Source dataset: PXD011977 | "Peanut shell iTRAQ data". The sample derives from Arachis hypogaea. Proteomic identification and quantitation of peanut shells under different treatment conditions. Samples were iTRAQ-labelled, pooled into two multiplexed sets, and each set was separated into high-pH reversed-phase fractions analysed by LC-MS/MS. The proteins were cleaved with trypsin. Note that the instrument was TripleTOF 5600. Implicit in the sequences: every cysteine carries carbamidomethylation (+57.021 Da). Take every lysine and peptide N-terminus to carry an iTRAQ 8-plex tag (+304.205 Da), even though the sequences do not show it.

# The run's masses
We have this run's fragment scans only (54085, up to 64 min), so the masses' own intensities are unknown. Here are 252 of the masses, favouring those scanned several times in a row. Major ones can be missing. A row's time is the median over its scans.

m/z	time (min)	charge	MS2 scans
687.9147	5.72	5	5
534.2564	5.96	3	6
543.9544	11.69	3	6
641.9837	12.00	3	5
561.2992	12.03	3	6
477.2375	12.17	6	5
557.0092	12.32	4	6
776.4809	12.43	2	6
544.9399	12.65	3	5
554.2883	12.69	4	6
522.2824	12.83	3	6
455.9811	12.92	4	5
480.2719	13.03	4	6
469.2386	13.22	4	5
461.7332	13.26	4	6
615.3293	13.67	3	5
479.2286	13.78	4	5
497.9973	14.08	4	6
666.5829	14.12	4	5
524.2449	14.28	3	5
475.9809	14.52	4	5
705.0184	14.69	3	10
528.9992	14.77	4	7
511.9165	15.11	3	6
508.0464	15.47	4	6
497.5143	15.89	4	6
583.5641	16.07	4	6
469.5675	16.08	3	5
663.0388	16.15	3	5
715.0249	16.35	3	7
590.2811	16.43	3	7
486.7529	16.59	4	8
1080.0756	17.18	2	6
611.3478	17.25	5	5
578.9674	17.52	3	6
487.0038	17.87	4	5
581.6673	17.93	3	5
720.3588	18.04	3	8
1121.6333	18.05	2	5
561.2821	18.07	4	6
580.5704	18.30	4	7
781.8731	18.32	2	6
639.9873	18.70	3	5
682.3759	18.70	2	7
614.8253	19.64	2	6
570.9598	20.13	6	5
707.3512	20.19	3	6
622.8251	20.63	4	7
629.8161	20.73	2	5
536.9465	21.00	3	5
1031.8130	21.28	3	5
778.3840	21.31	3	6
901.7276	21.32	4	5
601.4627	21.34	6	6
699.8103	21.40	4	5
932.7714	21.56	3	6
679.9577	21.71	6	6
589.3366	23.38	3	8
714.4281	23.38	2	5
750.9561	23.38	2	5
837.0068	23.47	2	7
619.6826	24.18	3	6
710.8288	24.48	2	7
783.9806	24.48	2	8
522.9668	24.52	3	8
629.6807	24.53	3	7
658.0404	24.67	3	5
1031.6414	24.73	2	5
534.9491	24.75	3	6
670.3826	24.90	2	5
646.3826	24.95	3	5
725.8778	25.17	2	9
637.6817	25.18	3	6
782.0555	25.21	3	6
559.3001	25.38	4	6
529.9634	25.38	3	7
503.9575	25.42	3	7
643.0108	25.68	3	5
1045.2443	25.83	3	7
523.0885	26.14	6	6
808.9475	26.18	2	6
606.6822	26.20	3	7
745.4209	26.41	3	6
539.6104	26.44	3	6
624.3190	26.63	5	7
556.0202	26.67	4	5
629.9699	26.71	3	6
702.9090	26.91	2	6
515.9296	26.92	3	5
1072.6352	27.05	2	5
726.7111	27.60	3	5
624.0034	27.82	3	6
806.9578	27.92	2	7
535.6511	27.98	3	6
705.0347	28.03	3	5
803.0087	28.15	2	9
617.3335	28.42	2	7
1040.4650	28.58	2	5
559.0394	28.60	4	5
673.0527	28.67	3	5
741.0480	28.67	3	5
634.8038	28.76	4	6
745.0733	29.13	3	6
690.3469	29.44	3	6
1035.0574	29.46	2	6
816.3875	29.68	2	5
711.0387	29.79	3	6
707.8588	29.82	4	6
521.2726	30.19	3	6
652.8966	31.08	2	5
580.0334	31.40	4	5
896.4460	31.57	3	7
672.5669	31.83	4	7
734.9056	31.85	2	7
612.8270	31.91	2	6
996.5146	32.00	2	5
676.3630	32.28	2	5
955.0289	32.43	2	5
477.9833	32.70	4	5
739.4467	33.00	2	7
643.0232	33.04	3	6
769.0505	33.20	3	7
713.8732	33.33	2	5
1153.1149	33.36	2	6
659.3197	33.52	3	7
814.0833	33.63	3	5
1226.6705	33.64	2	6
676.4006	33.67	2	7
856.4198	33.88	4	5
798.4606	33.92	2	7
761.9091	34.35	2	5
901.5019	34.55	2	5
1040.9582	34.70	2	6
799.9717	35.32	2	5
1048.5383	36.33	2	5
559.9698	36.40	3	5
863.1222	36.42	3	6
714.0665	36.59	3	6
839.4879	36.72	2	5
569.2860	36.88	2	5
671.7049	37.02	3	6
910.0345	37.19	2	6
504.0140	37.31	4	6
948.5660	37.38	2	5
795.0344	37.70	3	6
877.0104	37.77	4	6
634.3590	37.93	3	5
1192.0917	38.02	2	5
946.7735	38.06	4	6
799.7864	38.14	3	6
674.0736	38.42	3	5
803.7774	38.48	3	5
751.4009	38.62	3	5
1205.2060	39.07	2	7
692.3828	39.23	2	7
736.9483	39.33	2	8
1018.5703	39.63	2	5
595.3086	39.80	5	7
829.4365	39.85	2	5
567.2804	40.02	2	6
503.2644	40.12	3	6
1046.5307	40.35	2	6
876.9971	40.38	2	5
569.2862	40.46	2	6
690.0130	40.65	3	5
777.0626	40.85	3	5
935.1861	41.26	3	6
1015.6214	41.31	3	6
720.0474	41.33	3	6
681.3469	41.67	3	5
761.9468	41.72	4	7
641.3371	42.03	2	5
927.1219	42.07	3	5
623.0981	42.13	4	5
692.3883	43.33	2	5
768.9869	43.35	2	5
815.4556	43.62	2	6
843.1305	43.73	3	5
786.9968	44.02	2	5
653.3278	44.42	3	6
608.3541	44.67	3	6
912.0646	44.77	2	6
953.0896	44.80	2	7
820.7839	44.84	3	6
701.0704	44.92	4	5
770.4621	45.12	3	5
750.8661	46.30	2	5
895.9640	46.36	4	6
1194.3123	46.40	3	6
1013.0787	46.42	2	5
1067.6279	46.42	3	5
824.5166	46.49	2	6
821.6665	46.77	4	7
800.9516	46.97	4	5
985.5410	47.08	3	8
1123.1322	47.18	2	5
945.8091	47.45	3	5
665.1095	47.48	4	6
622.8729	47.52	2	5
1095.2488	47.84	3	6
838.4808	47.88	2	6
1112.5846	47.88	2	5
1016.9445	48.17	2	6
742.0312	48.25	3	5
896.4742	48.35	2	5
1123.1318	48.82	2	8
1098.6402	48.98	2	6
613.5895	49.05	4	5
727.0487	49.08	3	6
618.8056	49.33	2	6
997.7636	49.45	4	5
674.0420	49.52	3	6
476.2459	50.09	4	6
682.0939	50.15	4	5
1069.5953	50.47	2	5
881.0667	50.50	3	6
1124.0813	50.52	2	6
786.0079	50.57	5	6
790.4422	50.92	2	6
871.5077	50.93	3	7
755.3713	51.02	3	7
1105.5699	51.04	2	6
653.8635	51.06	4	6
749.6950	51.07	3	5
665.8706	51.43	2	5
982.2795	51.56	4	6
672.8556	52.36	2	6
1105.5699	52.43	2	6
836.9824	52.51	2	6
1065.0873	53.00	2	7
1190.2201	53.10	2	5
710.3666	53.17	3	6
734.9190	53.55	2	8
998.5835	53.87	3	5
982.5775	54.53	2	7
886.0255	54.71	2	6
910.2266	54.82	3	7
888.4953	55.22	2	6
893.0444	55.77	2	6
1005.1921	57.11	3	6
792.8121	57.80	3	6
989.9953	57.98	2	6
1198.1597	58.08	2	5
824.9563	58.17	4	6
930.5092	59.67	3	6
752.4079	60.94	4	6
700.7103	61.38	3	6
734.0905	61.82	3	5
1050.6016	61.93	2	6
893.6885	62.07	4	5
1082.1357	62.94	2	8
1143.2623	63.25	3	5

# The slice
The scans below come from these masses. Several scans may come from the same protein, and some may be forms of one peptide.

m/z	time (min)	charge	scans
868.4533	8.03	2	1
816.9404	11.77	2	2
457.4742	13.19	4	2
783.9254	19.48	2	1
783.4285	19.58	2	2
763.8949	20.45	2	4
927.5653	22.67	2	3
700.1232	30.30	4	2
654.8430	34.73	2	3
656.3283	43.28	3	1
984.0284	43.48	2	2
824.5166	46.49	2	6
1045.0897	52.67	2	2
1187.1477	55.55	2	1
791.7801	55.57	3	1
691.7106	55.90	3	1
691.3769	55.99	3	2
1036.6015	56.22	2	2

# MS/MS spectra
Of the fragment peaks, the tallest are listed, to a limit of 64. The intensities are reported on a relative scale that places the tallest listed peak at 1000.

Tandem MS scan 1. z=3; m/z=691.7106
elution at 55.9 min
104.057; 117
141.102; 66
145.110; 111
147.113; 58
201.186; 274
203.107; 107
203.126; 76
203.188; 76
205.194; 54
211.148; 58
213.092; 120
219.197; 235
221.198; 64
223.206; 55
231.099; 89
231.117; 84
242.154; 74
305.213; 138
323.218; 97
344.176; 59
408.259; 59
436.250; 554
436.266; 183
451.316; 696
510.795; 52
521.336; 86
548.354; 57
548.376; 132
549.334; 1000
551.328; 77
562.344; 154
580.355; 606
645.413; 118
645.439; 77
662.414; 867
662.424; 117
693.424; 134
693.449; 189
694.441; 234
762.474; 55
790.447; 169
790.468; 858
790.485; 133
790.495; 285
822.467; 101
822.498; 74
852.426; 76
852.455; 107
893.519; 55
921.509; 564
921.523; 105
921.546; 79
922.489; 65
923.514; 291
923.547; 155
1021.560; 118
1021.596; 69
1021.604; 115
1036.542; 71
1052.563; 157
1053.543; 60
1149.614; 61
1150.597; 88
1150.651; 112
Assignment: MLIQMVETELEK via the M+1 peak - highly likely, 90%
Peaks accounted for: b2 (549.33), y1 (451.32), y2 (580.36), b1 (436.25), y3 (693.45), y6 (1052.56), y5 (923.55), y2-18 (562.34), intact tag (305.21), b4 (790.49), b3 (662.42), b5 (921.52), a2 (521.34), y4 (822.50), b7 (1149.61), a1 (408.26), a5 (893.52)

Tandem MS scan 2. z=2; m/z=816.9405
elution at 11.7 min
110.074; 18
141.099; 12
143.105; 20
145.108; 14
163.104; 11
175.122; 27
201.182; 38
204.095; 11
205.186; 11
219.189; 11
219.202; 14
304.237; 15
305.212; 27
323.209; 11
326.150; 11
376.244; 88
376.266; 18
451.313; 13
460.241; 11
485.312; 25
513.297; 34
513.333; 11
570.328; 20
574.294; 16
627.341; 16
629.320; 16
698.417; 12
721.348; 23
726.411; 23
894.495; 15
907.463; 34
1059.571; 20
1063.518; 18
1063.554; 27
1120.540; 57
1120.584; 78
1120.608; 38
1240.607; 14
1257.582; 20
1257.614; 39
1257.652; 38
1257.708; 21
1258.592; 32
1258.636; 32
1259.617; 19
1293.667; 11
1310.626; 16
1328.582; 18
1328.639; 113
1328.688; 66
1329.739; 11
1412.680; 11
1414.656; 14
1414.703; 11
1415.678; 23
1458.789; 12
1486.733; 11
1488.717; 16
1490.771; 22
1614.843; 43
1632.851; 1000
Assignment: AHGGVSVFGGVGER - almost certain, 99%
Peaks accounted for: b1 (376.24), y12 (1120.58), y13 (1257.65), y9 (907.46), y11 (1063.55), y1 (175.12), intact tag (305.21), a2 (485.31), b5 (726.41), b8 (1059.57), b3 (570.33), immonium H (110.07), y6 (574.29), y13^2 (629.32), b4 (627.34), b7-18 (894.50), y13-17 (1240.61), b13 (1458.79), b12 (1329.74)

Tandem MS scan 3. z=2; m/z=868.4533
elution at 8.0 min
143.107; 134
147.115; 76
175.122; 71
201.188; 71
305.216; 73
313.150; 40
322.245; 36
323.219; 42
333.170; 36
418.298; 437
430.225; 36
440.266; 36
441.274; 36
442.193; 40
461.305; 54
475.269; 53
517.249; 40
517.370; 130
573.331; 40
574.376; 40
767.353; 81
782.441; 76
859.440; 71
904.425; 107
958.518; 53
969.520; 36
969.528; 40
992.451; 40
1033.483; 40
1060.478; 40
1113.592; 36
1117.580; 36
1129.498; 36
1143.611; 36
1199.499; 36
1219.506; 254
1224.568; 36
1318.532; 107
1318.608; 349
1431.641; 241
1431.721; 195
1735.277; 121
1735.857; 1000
Assignment: IVGEEHYETAQR - almost certain, 99%
Peaks accounted for: b1 (418.30), y11 (1318.61), b2 (517.37), y7 (904.43), y6 (767.35), intact tag (305.22), p-18^2 (859.44), y1 (175.12), y4 (475.27), b6 (969.53), b3 (574.38), y8 (1033.48)

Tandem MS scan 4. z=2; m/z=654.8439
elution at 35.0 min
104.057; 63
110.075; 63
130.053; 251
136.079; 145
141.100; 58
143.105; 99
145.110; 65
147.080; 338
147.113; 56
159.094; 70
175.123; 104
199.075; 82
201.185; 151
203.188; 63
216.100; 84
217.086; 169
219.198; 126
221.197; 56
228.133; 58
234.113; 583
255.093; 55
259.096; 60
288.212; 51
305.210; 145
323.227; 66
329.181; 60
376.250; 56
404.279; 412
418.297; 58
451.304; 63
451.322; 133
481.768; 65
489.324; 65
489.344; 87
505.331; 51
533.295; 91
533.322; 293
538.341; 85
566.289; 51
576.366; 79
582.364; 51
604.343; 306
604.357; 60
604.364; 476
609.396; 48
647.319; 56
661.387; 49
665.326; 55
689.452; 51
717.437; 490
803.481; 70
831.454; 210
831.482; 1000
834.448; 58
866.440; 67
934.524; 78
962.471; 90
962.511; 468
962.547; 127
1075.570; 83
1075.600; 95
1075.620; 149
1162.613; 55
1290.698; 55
Assignment: VEAINMLSQ - almost certain, 99%
Peaks accounted for: b5 (831.48), y2 (234.11), b4 (717.44), b3 (604.36), b6 (962.51), b1 (404.28), b2 (533.32), y2-17 (217.09), b7 (1075.62), intact tag (305.21), y2-18 (216.10), a3 (576.37), a6 (934.52), y3-18 (329.18), int. IN (228.13), a2 (505.33), a4 (689.45)

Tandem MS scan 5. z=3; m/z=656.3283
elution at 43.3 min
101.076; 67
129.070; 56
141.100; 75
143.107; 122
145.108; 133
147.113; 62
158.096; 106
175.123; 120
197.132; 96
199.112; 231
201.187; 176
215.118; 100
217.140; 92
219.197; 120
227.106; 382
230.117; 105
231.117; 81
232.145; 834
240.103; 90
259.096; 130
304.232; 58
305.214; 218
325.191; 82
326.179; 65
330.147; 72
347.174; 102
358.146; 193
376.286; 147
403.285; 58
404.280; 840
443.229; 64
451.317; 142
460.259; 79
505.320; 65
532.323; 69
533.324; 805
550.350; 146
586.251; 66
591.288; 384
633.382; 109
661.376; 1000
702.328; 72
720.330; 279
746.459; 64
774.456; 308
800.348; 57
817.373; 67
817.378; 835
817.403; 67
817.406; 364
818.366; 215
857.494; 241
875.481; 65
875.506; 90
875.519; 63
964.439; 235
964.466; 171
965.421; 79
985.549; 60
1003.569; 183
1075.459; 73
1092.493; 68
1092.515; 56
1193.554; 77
Assignment: VEQLTQFPEMLDGR - almost certain, 99%
Peaks accounted for: b3 (661.38), b1 (404.28), y7 (817.38), y2 (232.15), b2 (533.32), y5 (591.29), b4 (774.46), y6 (720.33), b5-18 (857.49), intact tag (305.21), b6 (1003.57), y8 (964.47), a1 (376.29), a3 (633.38), y3 (347.17), y2-17 (215.12), y4 (460.26), y10 (1193.55), y3-17 (330.15), y6-18 (702.33), int. PEMLD (586.25), a2 (505.32), y4-17 (443.23), b5 (875.52), b6-18 (985.55), y7-17 (800.35), y9 (1092.52)

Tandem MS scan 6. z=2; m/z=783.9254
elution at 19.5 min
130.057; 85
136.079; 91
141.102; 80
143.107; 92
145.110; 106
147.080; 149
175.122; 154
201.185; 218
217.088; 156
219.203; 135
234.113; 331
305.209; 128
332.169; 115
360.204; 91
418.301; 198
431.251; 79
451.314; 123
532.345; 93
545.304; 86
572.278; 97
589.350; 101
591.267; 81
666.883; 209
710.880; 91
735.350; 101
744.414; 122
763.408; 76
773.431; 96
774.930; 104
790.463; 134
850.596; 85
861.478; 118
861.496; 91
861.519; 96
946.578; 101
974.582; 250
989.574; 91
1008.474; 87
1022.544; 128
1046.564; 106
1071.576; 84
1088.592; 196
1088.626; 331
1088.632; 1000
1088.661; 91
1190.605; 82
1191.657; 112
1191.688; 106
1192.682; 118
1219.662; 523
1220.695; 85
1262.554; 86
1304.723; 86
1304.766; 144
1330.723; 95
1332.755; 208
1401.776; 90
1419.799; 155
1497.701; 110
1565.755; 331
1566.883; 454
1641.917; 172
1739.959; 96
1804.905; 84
Assignment: TRVEAINMLSQ via the M+1 peak - almost certain, 98%
Peaks accounted for: b7 (1088.63), b8 (1219.66), y2 (234.11), b6 (974.58), b9^2 (666.88), b9 (1332.76), b10 (1419.80), a9 (1304.77), b4 (790.46), intact tag (305.21), p-17^2 (774.93), b4-17 (773.43), b5 (861.52), b10-18 (1401.78), b5^2 (431.25)

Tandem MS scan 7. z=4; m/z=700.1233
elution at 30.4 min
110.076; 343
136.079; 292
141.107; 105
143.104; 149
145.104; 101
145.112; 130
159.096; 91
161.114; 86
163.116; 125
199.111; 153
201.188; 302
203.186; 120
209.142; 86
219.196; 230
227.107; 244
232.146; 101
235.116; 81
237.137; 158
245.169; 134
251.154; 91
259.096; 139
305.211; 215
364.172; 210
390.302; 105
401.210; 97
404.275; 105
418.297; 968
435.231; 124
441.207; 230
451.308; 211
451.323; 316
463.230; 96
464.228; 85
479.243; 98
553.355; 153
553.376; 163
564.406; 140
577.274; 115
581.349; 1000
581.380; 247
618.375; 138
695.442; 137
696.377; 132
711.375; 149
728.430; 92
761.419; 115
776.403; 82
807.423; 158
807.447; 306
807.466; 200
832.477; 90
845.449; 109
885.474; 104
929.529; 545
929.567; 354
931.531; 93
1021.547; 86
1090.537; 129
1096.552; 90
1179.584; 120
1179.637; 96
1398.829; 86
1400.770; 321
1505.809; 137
Assignment: LYPEVDSALNPEHVPHMLK - almost certain, 99%
Peaks accounted for: b2 (581.35), b1 (418.30), y5 (929.57), y1 (451.32), b4 (807.45), intact tag (305.21), a2 (553.36), y2 (564.41), y10 (1505.81), y3 (695.44), a1 (390.30), int. PHML (479.24), int. PEHV (463.23), b8 (1179.64), b6 (1021.55)

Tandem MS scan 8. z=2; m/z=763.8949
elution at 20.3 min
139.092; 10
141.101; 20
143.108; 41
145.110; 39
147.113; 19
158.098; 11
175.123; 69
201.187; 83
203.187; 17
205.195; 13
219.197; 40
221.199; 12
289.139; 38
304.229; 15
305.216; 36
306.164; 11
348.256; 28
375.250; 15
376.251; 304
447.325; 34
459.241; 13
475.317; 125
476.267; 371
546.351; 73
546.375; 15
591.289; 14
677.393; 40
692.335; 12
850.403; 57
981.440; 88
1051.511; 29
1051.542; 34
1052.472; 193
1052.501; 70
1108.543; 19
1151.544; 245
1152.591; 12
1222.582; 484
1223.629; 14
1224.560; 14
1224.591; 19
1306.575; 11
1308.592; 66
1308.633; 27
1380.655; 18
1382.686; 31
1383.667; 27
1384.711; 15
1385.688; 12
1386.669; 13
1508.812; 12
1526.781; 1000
Assignment: AVAMSATDGLMR - almost certain, 99%
Peaks accounted for: p (1526.78), y4 (476.27), b1 (376.25), y11 (1151.54), y10 (1052.47), b2 (475.32), y9 (981.44), b3 (546.35), y8 (850.40), b4 (677.39), a2 (447.33), b8 (1051.54), a1 (348.26), b9 (1108.54), y5 (591.29), y4-17 (459.24), y6 (692.34), y2 (306.16)

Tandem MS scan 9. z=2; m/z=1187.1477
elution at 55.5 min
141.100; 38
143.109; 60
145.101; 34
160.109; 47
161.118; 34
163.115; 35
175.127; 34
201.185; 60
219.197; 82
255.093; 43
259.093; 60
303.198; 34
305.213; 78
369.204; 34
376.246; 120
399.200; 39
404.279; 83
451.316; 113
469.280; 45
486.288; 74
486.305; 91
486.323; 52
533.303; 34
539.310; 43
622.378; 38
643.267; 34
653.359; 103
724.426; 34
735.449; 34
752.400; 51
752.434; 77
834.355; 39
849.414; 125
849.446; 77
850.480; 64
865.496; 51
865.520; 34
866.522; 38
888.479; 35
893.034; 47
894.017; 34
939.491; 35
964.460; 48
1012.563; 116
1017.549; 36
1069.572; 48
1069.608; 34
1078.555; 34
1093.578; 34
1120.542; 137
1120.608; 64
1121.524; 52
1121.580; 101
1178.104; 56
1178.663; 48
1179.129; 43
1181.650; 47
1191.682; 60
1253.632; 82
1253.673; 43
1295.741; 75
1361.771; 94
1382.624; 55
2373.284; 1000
Assignment: AYNVLFGLINNDLGNK - almost certain, 99%
Peaks accounted for: b1 (376.25), b6 (1012.56), y1 (451.32), b3 (653.36), y10 (1361.77), intact tag (305.21), b4 (752.43), b9 (1295.74), y5 (850.48), y8 (1191.68), p-17^2 (1178.66), b2 (539.31), y3 (622.38), b5 (865.52), y4 (735.45), a4 (724.43), b7 (1069.61), y7 (1078.56)

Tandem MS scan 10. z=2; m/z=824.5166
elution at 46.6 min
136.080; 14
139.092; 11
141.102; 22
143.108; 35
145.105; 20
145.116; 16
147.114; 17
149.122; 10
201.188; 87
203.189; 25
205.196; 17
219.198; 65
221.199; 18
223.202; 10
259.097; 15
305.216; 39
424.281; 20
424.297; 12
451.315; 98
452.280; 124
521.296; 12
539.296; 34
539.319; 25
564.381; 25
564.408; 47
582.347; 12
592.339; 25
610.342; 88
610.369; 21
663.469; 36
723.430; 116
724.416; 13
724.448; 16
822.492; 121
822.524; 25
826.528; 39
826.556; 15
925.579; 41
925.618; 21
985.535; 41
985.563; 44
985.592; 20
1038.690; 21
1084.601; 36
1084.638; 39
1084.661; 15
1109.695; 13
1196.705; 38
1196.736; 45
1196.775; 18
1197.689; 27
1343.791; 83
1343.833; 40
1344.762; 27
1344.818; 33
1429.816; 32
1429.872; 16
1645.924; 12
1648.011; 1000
Assignment: FSAIVYVLK - almost certain, 99%
Peaks accounted for: b1 (452.28), b5 (822.49), b4 (723.43), y1 (451.32), b3 (610.34), y2 (564.41), b6 (985.56), b7 (1084.64), y4 (826.53), y3 (663.47), b2 (539.32), b3-18 (592.34), y5 (925.62), y6 (1038.69), a1 (424.28), y8 (1196.78), a3 (582.35), b2-18 (521.30)

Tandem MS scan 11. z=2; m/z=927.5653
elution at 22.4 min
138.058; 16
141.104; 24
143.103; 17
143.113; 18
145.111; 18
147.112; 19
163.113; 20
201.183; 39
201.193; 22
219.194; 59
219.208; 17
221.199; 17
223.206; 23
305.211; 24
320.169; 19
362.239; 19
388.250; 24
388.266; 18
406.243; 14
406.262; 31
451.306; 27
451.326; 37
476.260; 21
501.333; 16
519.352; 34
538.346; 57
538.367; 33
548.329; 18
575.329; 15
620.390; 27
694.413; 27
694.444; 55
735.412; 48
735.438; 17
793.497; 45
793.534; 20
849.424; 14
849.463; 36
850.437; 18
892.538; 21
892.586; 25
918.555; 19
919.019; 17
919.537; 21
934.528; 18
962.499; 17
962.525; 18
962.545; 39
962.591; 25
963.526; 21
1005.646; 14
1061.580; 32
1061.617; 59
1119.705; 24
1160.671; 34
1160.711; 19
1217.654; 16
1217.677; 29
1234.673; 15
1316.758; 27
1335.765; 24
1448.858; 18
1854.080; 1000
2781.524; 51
Assignment: TLTDNLVVGVSK - almost certain, 99%
Peaks accounted for: b7 (1061.62), y2 (538.35), y4 (694.44), b4 (735.41), y5 (793.50), b6 (962.55), y1 (451.33), b5 (849.46), b8 (1160.67), b2 (519.35), b1 (406.26), b10 (1316.76), b3 (620.39), y6 (892.59), intact tag (305.21), y10 (1335.77), y8 (1119.71), p-18^2 (918.56), y11 (1448.86), b2-18 (501.33), y7 (1005.65)

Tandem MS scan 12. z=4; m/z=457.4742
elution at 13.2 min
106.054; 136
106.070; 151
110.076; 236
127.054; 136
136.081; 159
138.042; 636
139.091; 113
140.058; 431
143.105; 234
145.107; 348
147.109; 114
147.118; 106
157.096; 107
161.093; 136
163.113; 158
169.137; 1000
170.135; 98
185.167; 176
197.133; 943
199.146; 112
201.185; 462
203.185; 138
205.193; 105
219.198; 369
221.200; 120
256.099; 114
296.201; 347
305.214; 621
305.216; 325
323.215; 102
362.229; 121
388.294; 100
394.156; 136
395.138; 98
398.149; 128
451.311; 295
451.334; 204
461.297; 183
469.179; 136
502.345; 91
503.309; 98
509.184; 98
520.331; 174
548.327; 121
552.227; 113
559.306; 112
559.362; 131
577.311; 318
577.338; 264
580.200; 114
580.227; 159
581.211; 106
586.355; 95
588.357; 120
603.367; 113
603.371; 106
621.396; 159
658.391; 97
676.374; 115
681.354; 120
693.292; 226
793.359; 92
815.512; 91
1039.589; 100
Assignment: none found

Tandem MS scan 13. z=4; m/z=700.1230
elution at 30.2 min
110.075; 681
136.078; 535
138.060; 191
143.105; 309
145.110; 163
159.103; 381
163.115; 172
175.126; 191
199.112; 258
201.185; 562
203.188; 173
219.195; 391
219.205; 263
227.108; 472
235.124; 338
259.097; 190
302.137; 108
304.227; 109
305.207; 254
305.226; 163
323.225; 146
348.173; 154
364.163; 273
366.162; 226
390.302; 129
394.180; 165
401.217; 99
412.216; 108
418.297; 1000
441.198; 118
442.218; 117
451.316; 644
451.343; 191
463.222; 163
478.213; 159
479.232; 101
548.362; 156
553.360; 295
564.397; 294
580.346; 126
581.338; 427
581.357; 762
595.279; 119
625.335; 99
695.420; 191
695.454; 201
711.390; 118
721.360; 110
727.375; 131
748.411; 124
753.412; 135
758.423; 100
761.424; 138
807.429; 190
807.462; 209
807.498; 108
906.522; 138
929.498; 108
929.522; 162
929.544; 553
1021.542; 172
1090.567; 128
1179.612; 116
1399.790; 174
Same precursor as scan 7 and at about the same time. Shared peaks include that scan's b1, b2, b4, b6, b8, y1, y2 and y3.
Assignment: LYPEVDSALNPEHVPHMLK - almost certain, 99%
Peaks accounted for: b1 (418.30), b2 (581.36), y1 (451.32), y5 (929.54), immonium Y (136.08), a2 (553.36), y2 (564.40), int. PEH (364.16), b4 (807.46), y3 (695.45), b6 (1021.54), b5 (906.52), y10^2 (753.41), a1 (390.30), b7-18 (1090.57), int. PEVD (441.20), b8 (1179.61)

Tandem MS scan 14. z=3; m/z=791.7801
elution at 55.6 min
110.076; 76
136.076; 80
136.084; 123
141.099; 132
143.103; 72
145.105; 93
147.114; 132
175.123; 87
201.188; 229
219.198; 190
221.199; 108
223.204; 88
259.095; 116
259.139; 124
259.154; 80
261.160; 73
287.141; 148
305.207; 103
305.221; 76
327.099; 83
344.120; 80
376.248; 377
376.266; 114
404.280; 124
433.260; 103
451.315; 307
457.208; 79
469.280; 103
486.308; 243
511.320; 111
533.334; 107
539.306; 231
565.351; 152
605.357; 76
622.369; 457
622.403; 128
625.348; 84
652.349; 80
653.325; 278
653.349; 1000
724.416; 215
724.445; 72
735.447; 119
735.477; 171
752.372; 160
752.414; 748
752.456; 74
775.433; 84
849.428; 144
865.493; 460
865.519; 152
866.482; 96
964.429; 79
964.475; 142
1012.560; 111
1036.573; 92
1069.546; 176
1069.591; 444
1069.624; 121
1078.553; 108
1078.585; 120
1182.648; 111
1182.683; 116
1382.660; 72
The same neutral mass as scan 9, at another charge and at about the same time. Recurring here: that scan's b1, b2, b3, b5, b6, b7, y1 and y3.
Assignment: AYNVLFGLINNDLGNK - almost certain, 99%
Peaks accounted for: b3 (653.35), b4 (752.41), y3 (622.37), b7 (1069.59), b1 (376.25), y1 (451.32), b2 (539.31), y4 (735.48), b5 (865.52), y2 (565.35), y7 (1078.59), b8 (1182.68), a2 (511.32), b6 (1012.56), a3 (625.35), int. NND (344.12), immonium Y (136.08), y3-17 (605.36)

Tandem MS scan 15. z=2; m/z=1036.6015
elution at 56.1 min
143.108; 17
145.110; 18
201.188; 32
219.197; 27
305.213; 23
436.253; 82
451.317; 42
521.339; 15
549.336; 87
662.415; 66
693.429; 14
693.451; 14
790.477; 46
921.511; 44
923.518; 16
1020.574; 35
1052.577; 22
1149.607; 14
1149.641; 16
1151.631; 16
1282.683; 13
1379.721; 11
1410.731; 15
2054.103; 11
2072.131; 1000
Assignment: MLIQMVETELEK - almost certain, 99%
Peaks accounted for: b2 (549.34), b1 (436.25), b3 (662.42), b4 (790.48), b5 (921.51), y1 (451.32), b6 (1020.57), intact tag (305.21), y6 (1052.58), b7 (1149.64), y5 (923.52), y7 (1151.63), a2 (521.34), y9 (1410.73), y3 (693.45), y8 (1282.68), b9 (1379.72)

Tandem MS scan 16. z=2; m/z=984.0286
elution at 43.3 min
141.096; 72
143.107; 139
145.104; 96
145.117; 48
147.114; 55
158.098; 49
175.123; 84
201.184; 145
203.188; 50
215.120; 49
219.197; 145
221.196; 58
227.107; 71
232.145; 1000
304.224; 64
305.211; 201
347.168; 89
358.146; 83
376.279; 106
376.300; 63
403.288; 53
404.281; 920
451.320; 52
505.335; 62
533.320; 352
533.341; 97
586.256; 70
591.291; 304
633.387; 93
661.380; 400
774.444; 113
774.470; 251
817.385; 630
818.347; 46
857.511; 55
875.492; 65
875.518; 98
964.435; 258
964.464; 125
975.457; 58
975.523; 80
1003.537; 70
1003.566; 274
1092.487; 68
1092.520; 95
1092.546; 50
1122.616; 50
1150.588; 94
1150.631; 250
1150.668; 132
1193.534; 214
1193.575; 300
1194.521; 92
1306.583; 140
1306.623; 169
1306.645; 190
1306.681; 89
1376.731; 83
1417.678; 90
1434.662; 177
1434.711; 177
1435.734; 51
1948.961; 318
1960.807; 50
Same neutral mass as scan 5, at another charge and at about the same time. Recurring here: scan 5's b6, y2, y3, y5, y7, y8, y9 and y10.
Assignment: VEQLTQFPEMLDGR - almost certain, 99%
Peaks accounted for: y2 (232.15), b1 (404.28), y7 (817.39), b3 (661.38), b2 (533.32), y5 (591.29), y10 (1193.58), b6 (1003.57), b4 (774.47), b7 (1150.63), intact tag (305.21), y11 (1306.65), y12 (1434.71), y8 (964.46), a1 (376.28), b5 (875.52), y9 (1092.52), a3 (633.39), y12-17 (1417.68), y3 (347.17), b9 (1376.73), int. PEM (358.15), int. PEMLD (586.26), a2 (505.34), b5-18 (857.51)

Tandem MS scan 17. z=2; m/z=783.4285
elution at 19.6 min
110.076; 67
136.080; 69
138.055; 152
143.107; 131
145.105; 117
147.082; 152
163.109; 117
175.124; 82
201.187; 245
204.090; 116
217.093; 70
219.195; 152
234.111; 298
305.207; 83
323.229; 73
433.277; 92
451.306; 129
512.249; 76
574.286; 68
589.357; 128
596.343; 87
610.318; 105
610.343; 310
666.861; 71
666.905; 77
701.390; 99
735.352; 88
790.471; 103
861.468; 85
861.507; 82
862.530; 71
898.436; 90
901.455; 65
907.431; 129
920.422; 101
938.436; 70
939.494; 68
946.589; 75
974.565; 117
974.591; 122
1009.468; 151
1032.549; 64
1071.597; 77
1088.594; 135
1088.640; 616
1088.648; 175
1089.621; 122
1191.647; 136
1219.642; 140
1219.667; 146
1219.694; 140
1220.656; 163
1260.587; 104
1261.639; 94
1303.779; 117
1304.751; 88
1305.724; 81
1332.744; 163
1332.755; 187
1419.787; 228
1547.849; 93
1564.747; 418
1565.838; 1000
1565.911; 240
Compared with scan 4, this peptide measures about 257.17 Da heavier. Recurring here: scan 4's y2. Moved by the same mass: that scan's b4 to 974.59 (b6 here), b5 to 1088.64 (b7 here), b6 to 1219.67 (b8 here).
Assignment: TRVEAINMLSQ - almost certain, 99%
Peaks accounted for: b7 (1088.64), b8^2 (610.34), y2 (234.11), b10 (1419.79), b9 (1332.76), b8 (1219.67), b6 (974.59), b4 (790.47), b10-18^2 (701.39), b5 (861.51), b7-17 (1071.60)

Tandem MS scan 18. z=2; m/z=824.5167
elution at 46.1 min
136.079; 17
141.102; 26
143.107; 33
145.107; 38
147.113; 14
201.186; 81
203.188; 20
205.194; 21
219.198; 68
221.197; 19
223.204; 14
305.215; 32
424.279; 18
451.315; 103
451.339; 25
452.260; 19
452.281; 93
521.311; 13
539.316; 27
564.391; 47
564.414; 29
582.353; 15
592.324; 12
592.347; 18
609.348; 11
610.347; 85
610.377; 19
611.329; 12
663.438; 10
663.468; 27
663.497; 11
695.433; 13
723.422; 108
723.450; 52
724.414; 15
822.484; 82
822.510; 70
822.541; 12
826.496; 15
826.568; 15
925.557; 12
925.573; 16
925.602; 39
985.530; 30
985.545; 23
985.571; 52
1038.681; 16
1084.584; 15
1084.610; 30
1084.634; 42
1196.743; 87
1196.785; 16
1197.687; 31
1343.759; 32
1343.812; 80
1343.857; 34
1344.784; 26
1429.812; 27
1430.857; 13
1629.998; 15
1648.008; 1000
Same precursor as scan 10. The peaks in common include that scan's b4, b5, b6, b7, y1, y3, y5 and y6.
Assignment: FSAIVYVLK - almost certain, 99%
Peaks accounted for: b4 (723.42), y1 (451.32), b1 (452.28), y8 (1196.74), b3 (610.35), b5 (822.51), b6 (985.57), y2 (564.39), b7 (1084.63), y5 (925.60), y3 (663.47), b2 (539.32), b3-18 (592.35), a1 (424.28), immonium Y (136.08), y6 (1038.68), a3 (582.35), a4 (695.43), b2-18 (521.31)

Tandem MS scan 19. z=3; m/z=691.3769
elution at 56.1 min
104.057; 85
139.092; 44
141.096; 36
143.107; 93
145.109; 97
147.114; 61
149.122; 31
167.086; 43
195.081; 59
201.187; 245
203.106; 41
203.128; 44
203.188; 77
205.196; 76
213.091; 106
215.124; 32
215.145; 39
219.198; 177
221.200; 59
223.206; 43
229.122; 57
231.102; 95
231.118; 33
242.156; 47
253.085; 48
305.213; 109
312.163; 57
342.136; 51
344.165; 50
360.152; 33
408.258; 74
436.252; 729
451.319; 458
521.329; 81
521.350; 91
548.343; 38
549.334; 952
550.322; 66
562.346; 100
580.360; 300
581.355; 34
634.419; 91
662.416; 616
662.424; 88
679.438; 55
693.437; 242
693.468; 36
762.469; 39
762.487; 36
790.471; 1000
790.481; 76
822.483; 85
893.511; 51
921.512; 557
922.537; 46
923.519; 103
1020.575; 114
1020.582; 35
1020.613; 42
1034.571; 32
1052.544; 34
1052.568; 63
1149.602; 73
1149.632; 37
The same neutral mass as scan 15, in a different charge state and at about the same time. Shared peaks include scan 15's b4, b5, b6, b7, y1, y3, y5 and y6.
Assignment: MLIQMVETELEK - almost certain, 99%
Peaks accounted for: b2 (549.33), b1 (436.25), b5 (921.51), y1 (451.32), y2 (580.36), y3 (693.44), intact tag (305.21), y5 (923.52), y2-18 (562.35), a3 (634.42), a2 (521.35), b3 (662.42), y4 (822.48), b4 (790.48), a1 (408.26), y6 (1052.57), b7 (1149.63), b6 (1020.58), y6-18 (1034.57)

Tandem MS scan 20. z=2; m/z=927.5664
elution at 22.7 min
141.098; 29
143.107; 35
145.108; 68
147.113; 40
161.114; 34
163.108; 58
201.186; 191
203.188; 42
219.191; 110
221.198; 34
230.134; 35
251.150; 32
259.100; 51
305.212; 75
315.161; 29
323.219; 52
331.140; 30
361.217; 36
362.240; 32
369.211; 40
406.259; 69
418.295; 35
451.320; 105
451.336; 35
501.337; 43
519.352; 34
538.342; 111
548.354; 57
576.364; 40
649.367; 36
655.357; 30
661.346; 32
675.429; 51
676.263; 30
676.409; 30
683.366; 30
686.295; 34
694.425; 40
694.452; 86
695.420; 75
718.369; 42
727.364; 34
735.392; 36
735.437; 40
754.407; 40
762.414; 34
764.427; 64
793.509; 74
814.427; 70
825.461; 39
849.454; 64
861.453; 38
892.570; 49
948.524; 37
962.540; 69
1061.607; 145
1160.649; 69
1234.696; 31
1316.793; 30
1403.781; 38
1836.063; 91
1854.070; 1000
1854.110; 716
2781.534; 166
Same precursor as scan 11 and at about the same time. The peaks in common include that scan's b5, b6, b7, y1, y2, y4, y5 and y6.
Assignment: TLTDNLVVGVSK - almost certain, 99%
Peaks accounted for: p (1854.11), b7 (1061.61), y2 (538.34), y1 (451.32), y4 (694.45), intact tag (305.21), y5 (793.51), b6 (962.54), b1 (406.26), b5 (849.45), y6 (892.57), b2-18 (501.34), b11 (1403.78), b2 (519.35), b10 (1316.79)

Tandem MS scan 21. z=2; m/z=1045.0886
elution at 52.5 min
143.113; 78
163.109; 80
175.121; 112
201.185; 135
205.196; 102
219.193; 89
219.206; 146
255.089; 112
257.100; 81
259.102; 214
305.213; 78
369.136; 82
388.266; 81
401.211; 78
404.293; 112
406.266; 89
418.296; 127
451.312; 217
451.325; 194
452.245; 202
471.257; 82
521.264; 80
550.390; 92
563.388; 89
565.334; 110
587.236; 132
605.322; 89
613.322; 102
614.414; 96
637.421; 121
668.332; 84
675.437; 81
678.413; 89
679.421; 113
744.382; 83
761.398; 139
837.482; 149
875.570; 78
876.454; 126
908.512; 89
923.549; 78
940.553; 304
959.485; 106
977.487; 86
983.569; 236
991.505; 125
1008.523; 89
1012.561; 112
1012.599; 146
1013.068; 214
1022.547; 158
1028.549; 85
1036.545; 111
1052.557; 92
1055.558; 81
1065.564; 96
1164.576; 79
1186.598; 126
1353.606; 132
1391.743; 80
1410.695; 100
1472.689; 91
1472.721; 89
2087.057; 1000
Assignment: M(ox)LIQMVETELEK via the M+1 peak - more likely than not, 70%
Peaks accounted for: y1 (451.31), b1 (452.25), b3 isotope (679.42), b2 (565.33), b3-64 (614.41), y6 (1052.56), b3 (678.41), y3-18 (675.44), y5 (923.55), intact tag (305.21)

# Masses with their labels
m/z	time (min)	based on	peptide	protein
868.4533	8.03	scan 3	IVGEEHYETAQR	H(+)-transporting two-sector ATPase (A0A445BUJ9)
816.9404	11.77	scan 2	AHGGVSVFGGVGER	H(+)-transporting two-sector ATPase (A0A445BUJ9)
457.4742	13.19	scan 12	unassigned	-
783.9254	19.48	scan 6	TRVEAINMLSQ via the M+1 peak	H(+)-transporting two-sector ATPase (A0A445BUJ9)
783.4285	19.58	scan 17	TRVEAINMLSQ	H(+)-transporting two-sector ATPase (A0A445BUJ9)
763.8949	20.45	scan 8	AVAMSATDGLMR	H(+)-transporting two-sector ATPase (A0A445BUJ9)
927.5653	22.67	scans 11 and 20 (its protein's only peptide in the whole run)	TLTDNLVVGVSK	Large ribosomal subunit protein uL6c (A0A445AIG8) (rests on one peptide)
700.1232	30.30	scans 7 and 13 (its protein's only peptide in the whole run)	LYPEVDSALNPEHVPHMLK	Peroxidase (A0A445AXH1) (rests on one peptide)
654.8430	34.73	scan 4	VEAINMLSQ	H(+)-transporting two-sector ATPase (A0A445BUJ9)
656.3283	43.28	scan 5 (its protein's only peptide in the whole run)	VEQLTQFPEMLDGR	MGS-like domain-containing protein (A0A444XA98) (rests on one peptide)
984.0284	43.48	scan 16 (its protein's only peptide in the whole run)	VEQLTQFPEMLDGR	MGS-like domain-containing protein (A0A444XA98) (rests on one peptide)
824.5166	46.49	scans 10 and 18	FSAIVYVLK	Elongation factor Tu (A0A445AB33)
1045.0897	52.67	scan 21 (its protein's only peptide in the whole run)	M(ox)LIQMVETELEK via the M+1 peak (uncertain)	Phosphofructokinase domain-containing protein (A0A445AXV1), if the peptide is right (rests on one peptide)
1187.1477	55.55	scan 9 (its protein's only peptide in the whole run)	AYNVLFGLINNDLGNK	Peptidase A1 domain-containing protein (A0A444WQ69) (rests on one peptide)
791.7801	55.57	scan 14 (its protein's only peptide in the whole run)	AYNVLFGLINNDLGNK	Peptidase A1 domain-containing protein (A0A444WQ69) (rests on one peptide)
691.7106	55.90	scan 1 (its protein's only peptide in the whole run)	MLIQMVETELEK via the M+1 peak	Phosphofructokinase domain-containing protein (A0A445AXV1) (rests on one peptide)
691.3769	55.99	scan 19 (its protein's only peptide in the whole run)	MLIQMVETELEK	Phosphofructokinase domain-containing protein (A0A445AXV1) (rests on one peptide)
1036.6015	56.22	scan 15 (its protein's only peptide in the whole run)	MLIQMVETELEK	Phosphofructokinase domain-containing protein (A0A445AXV1) (rests on one peptide)

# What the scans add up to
- Scans 2, 3, 4, 6, 8 and 17: 5 peptides of H(+)-transporting two-sector ATPase (Ahy_A08g038872, A0A445BUJ9). These scans cover residues 76-87, 192-205, 379-390 and 584-594 of its 594 residues.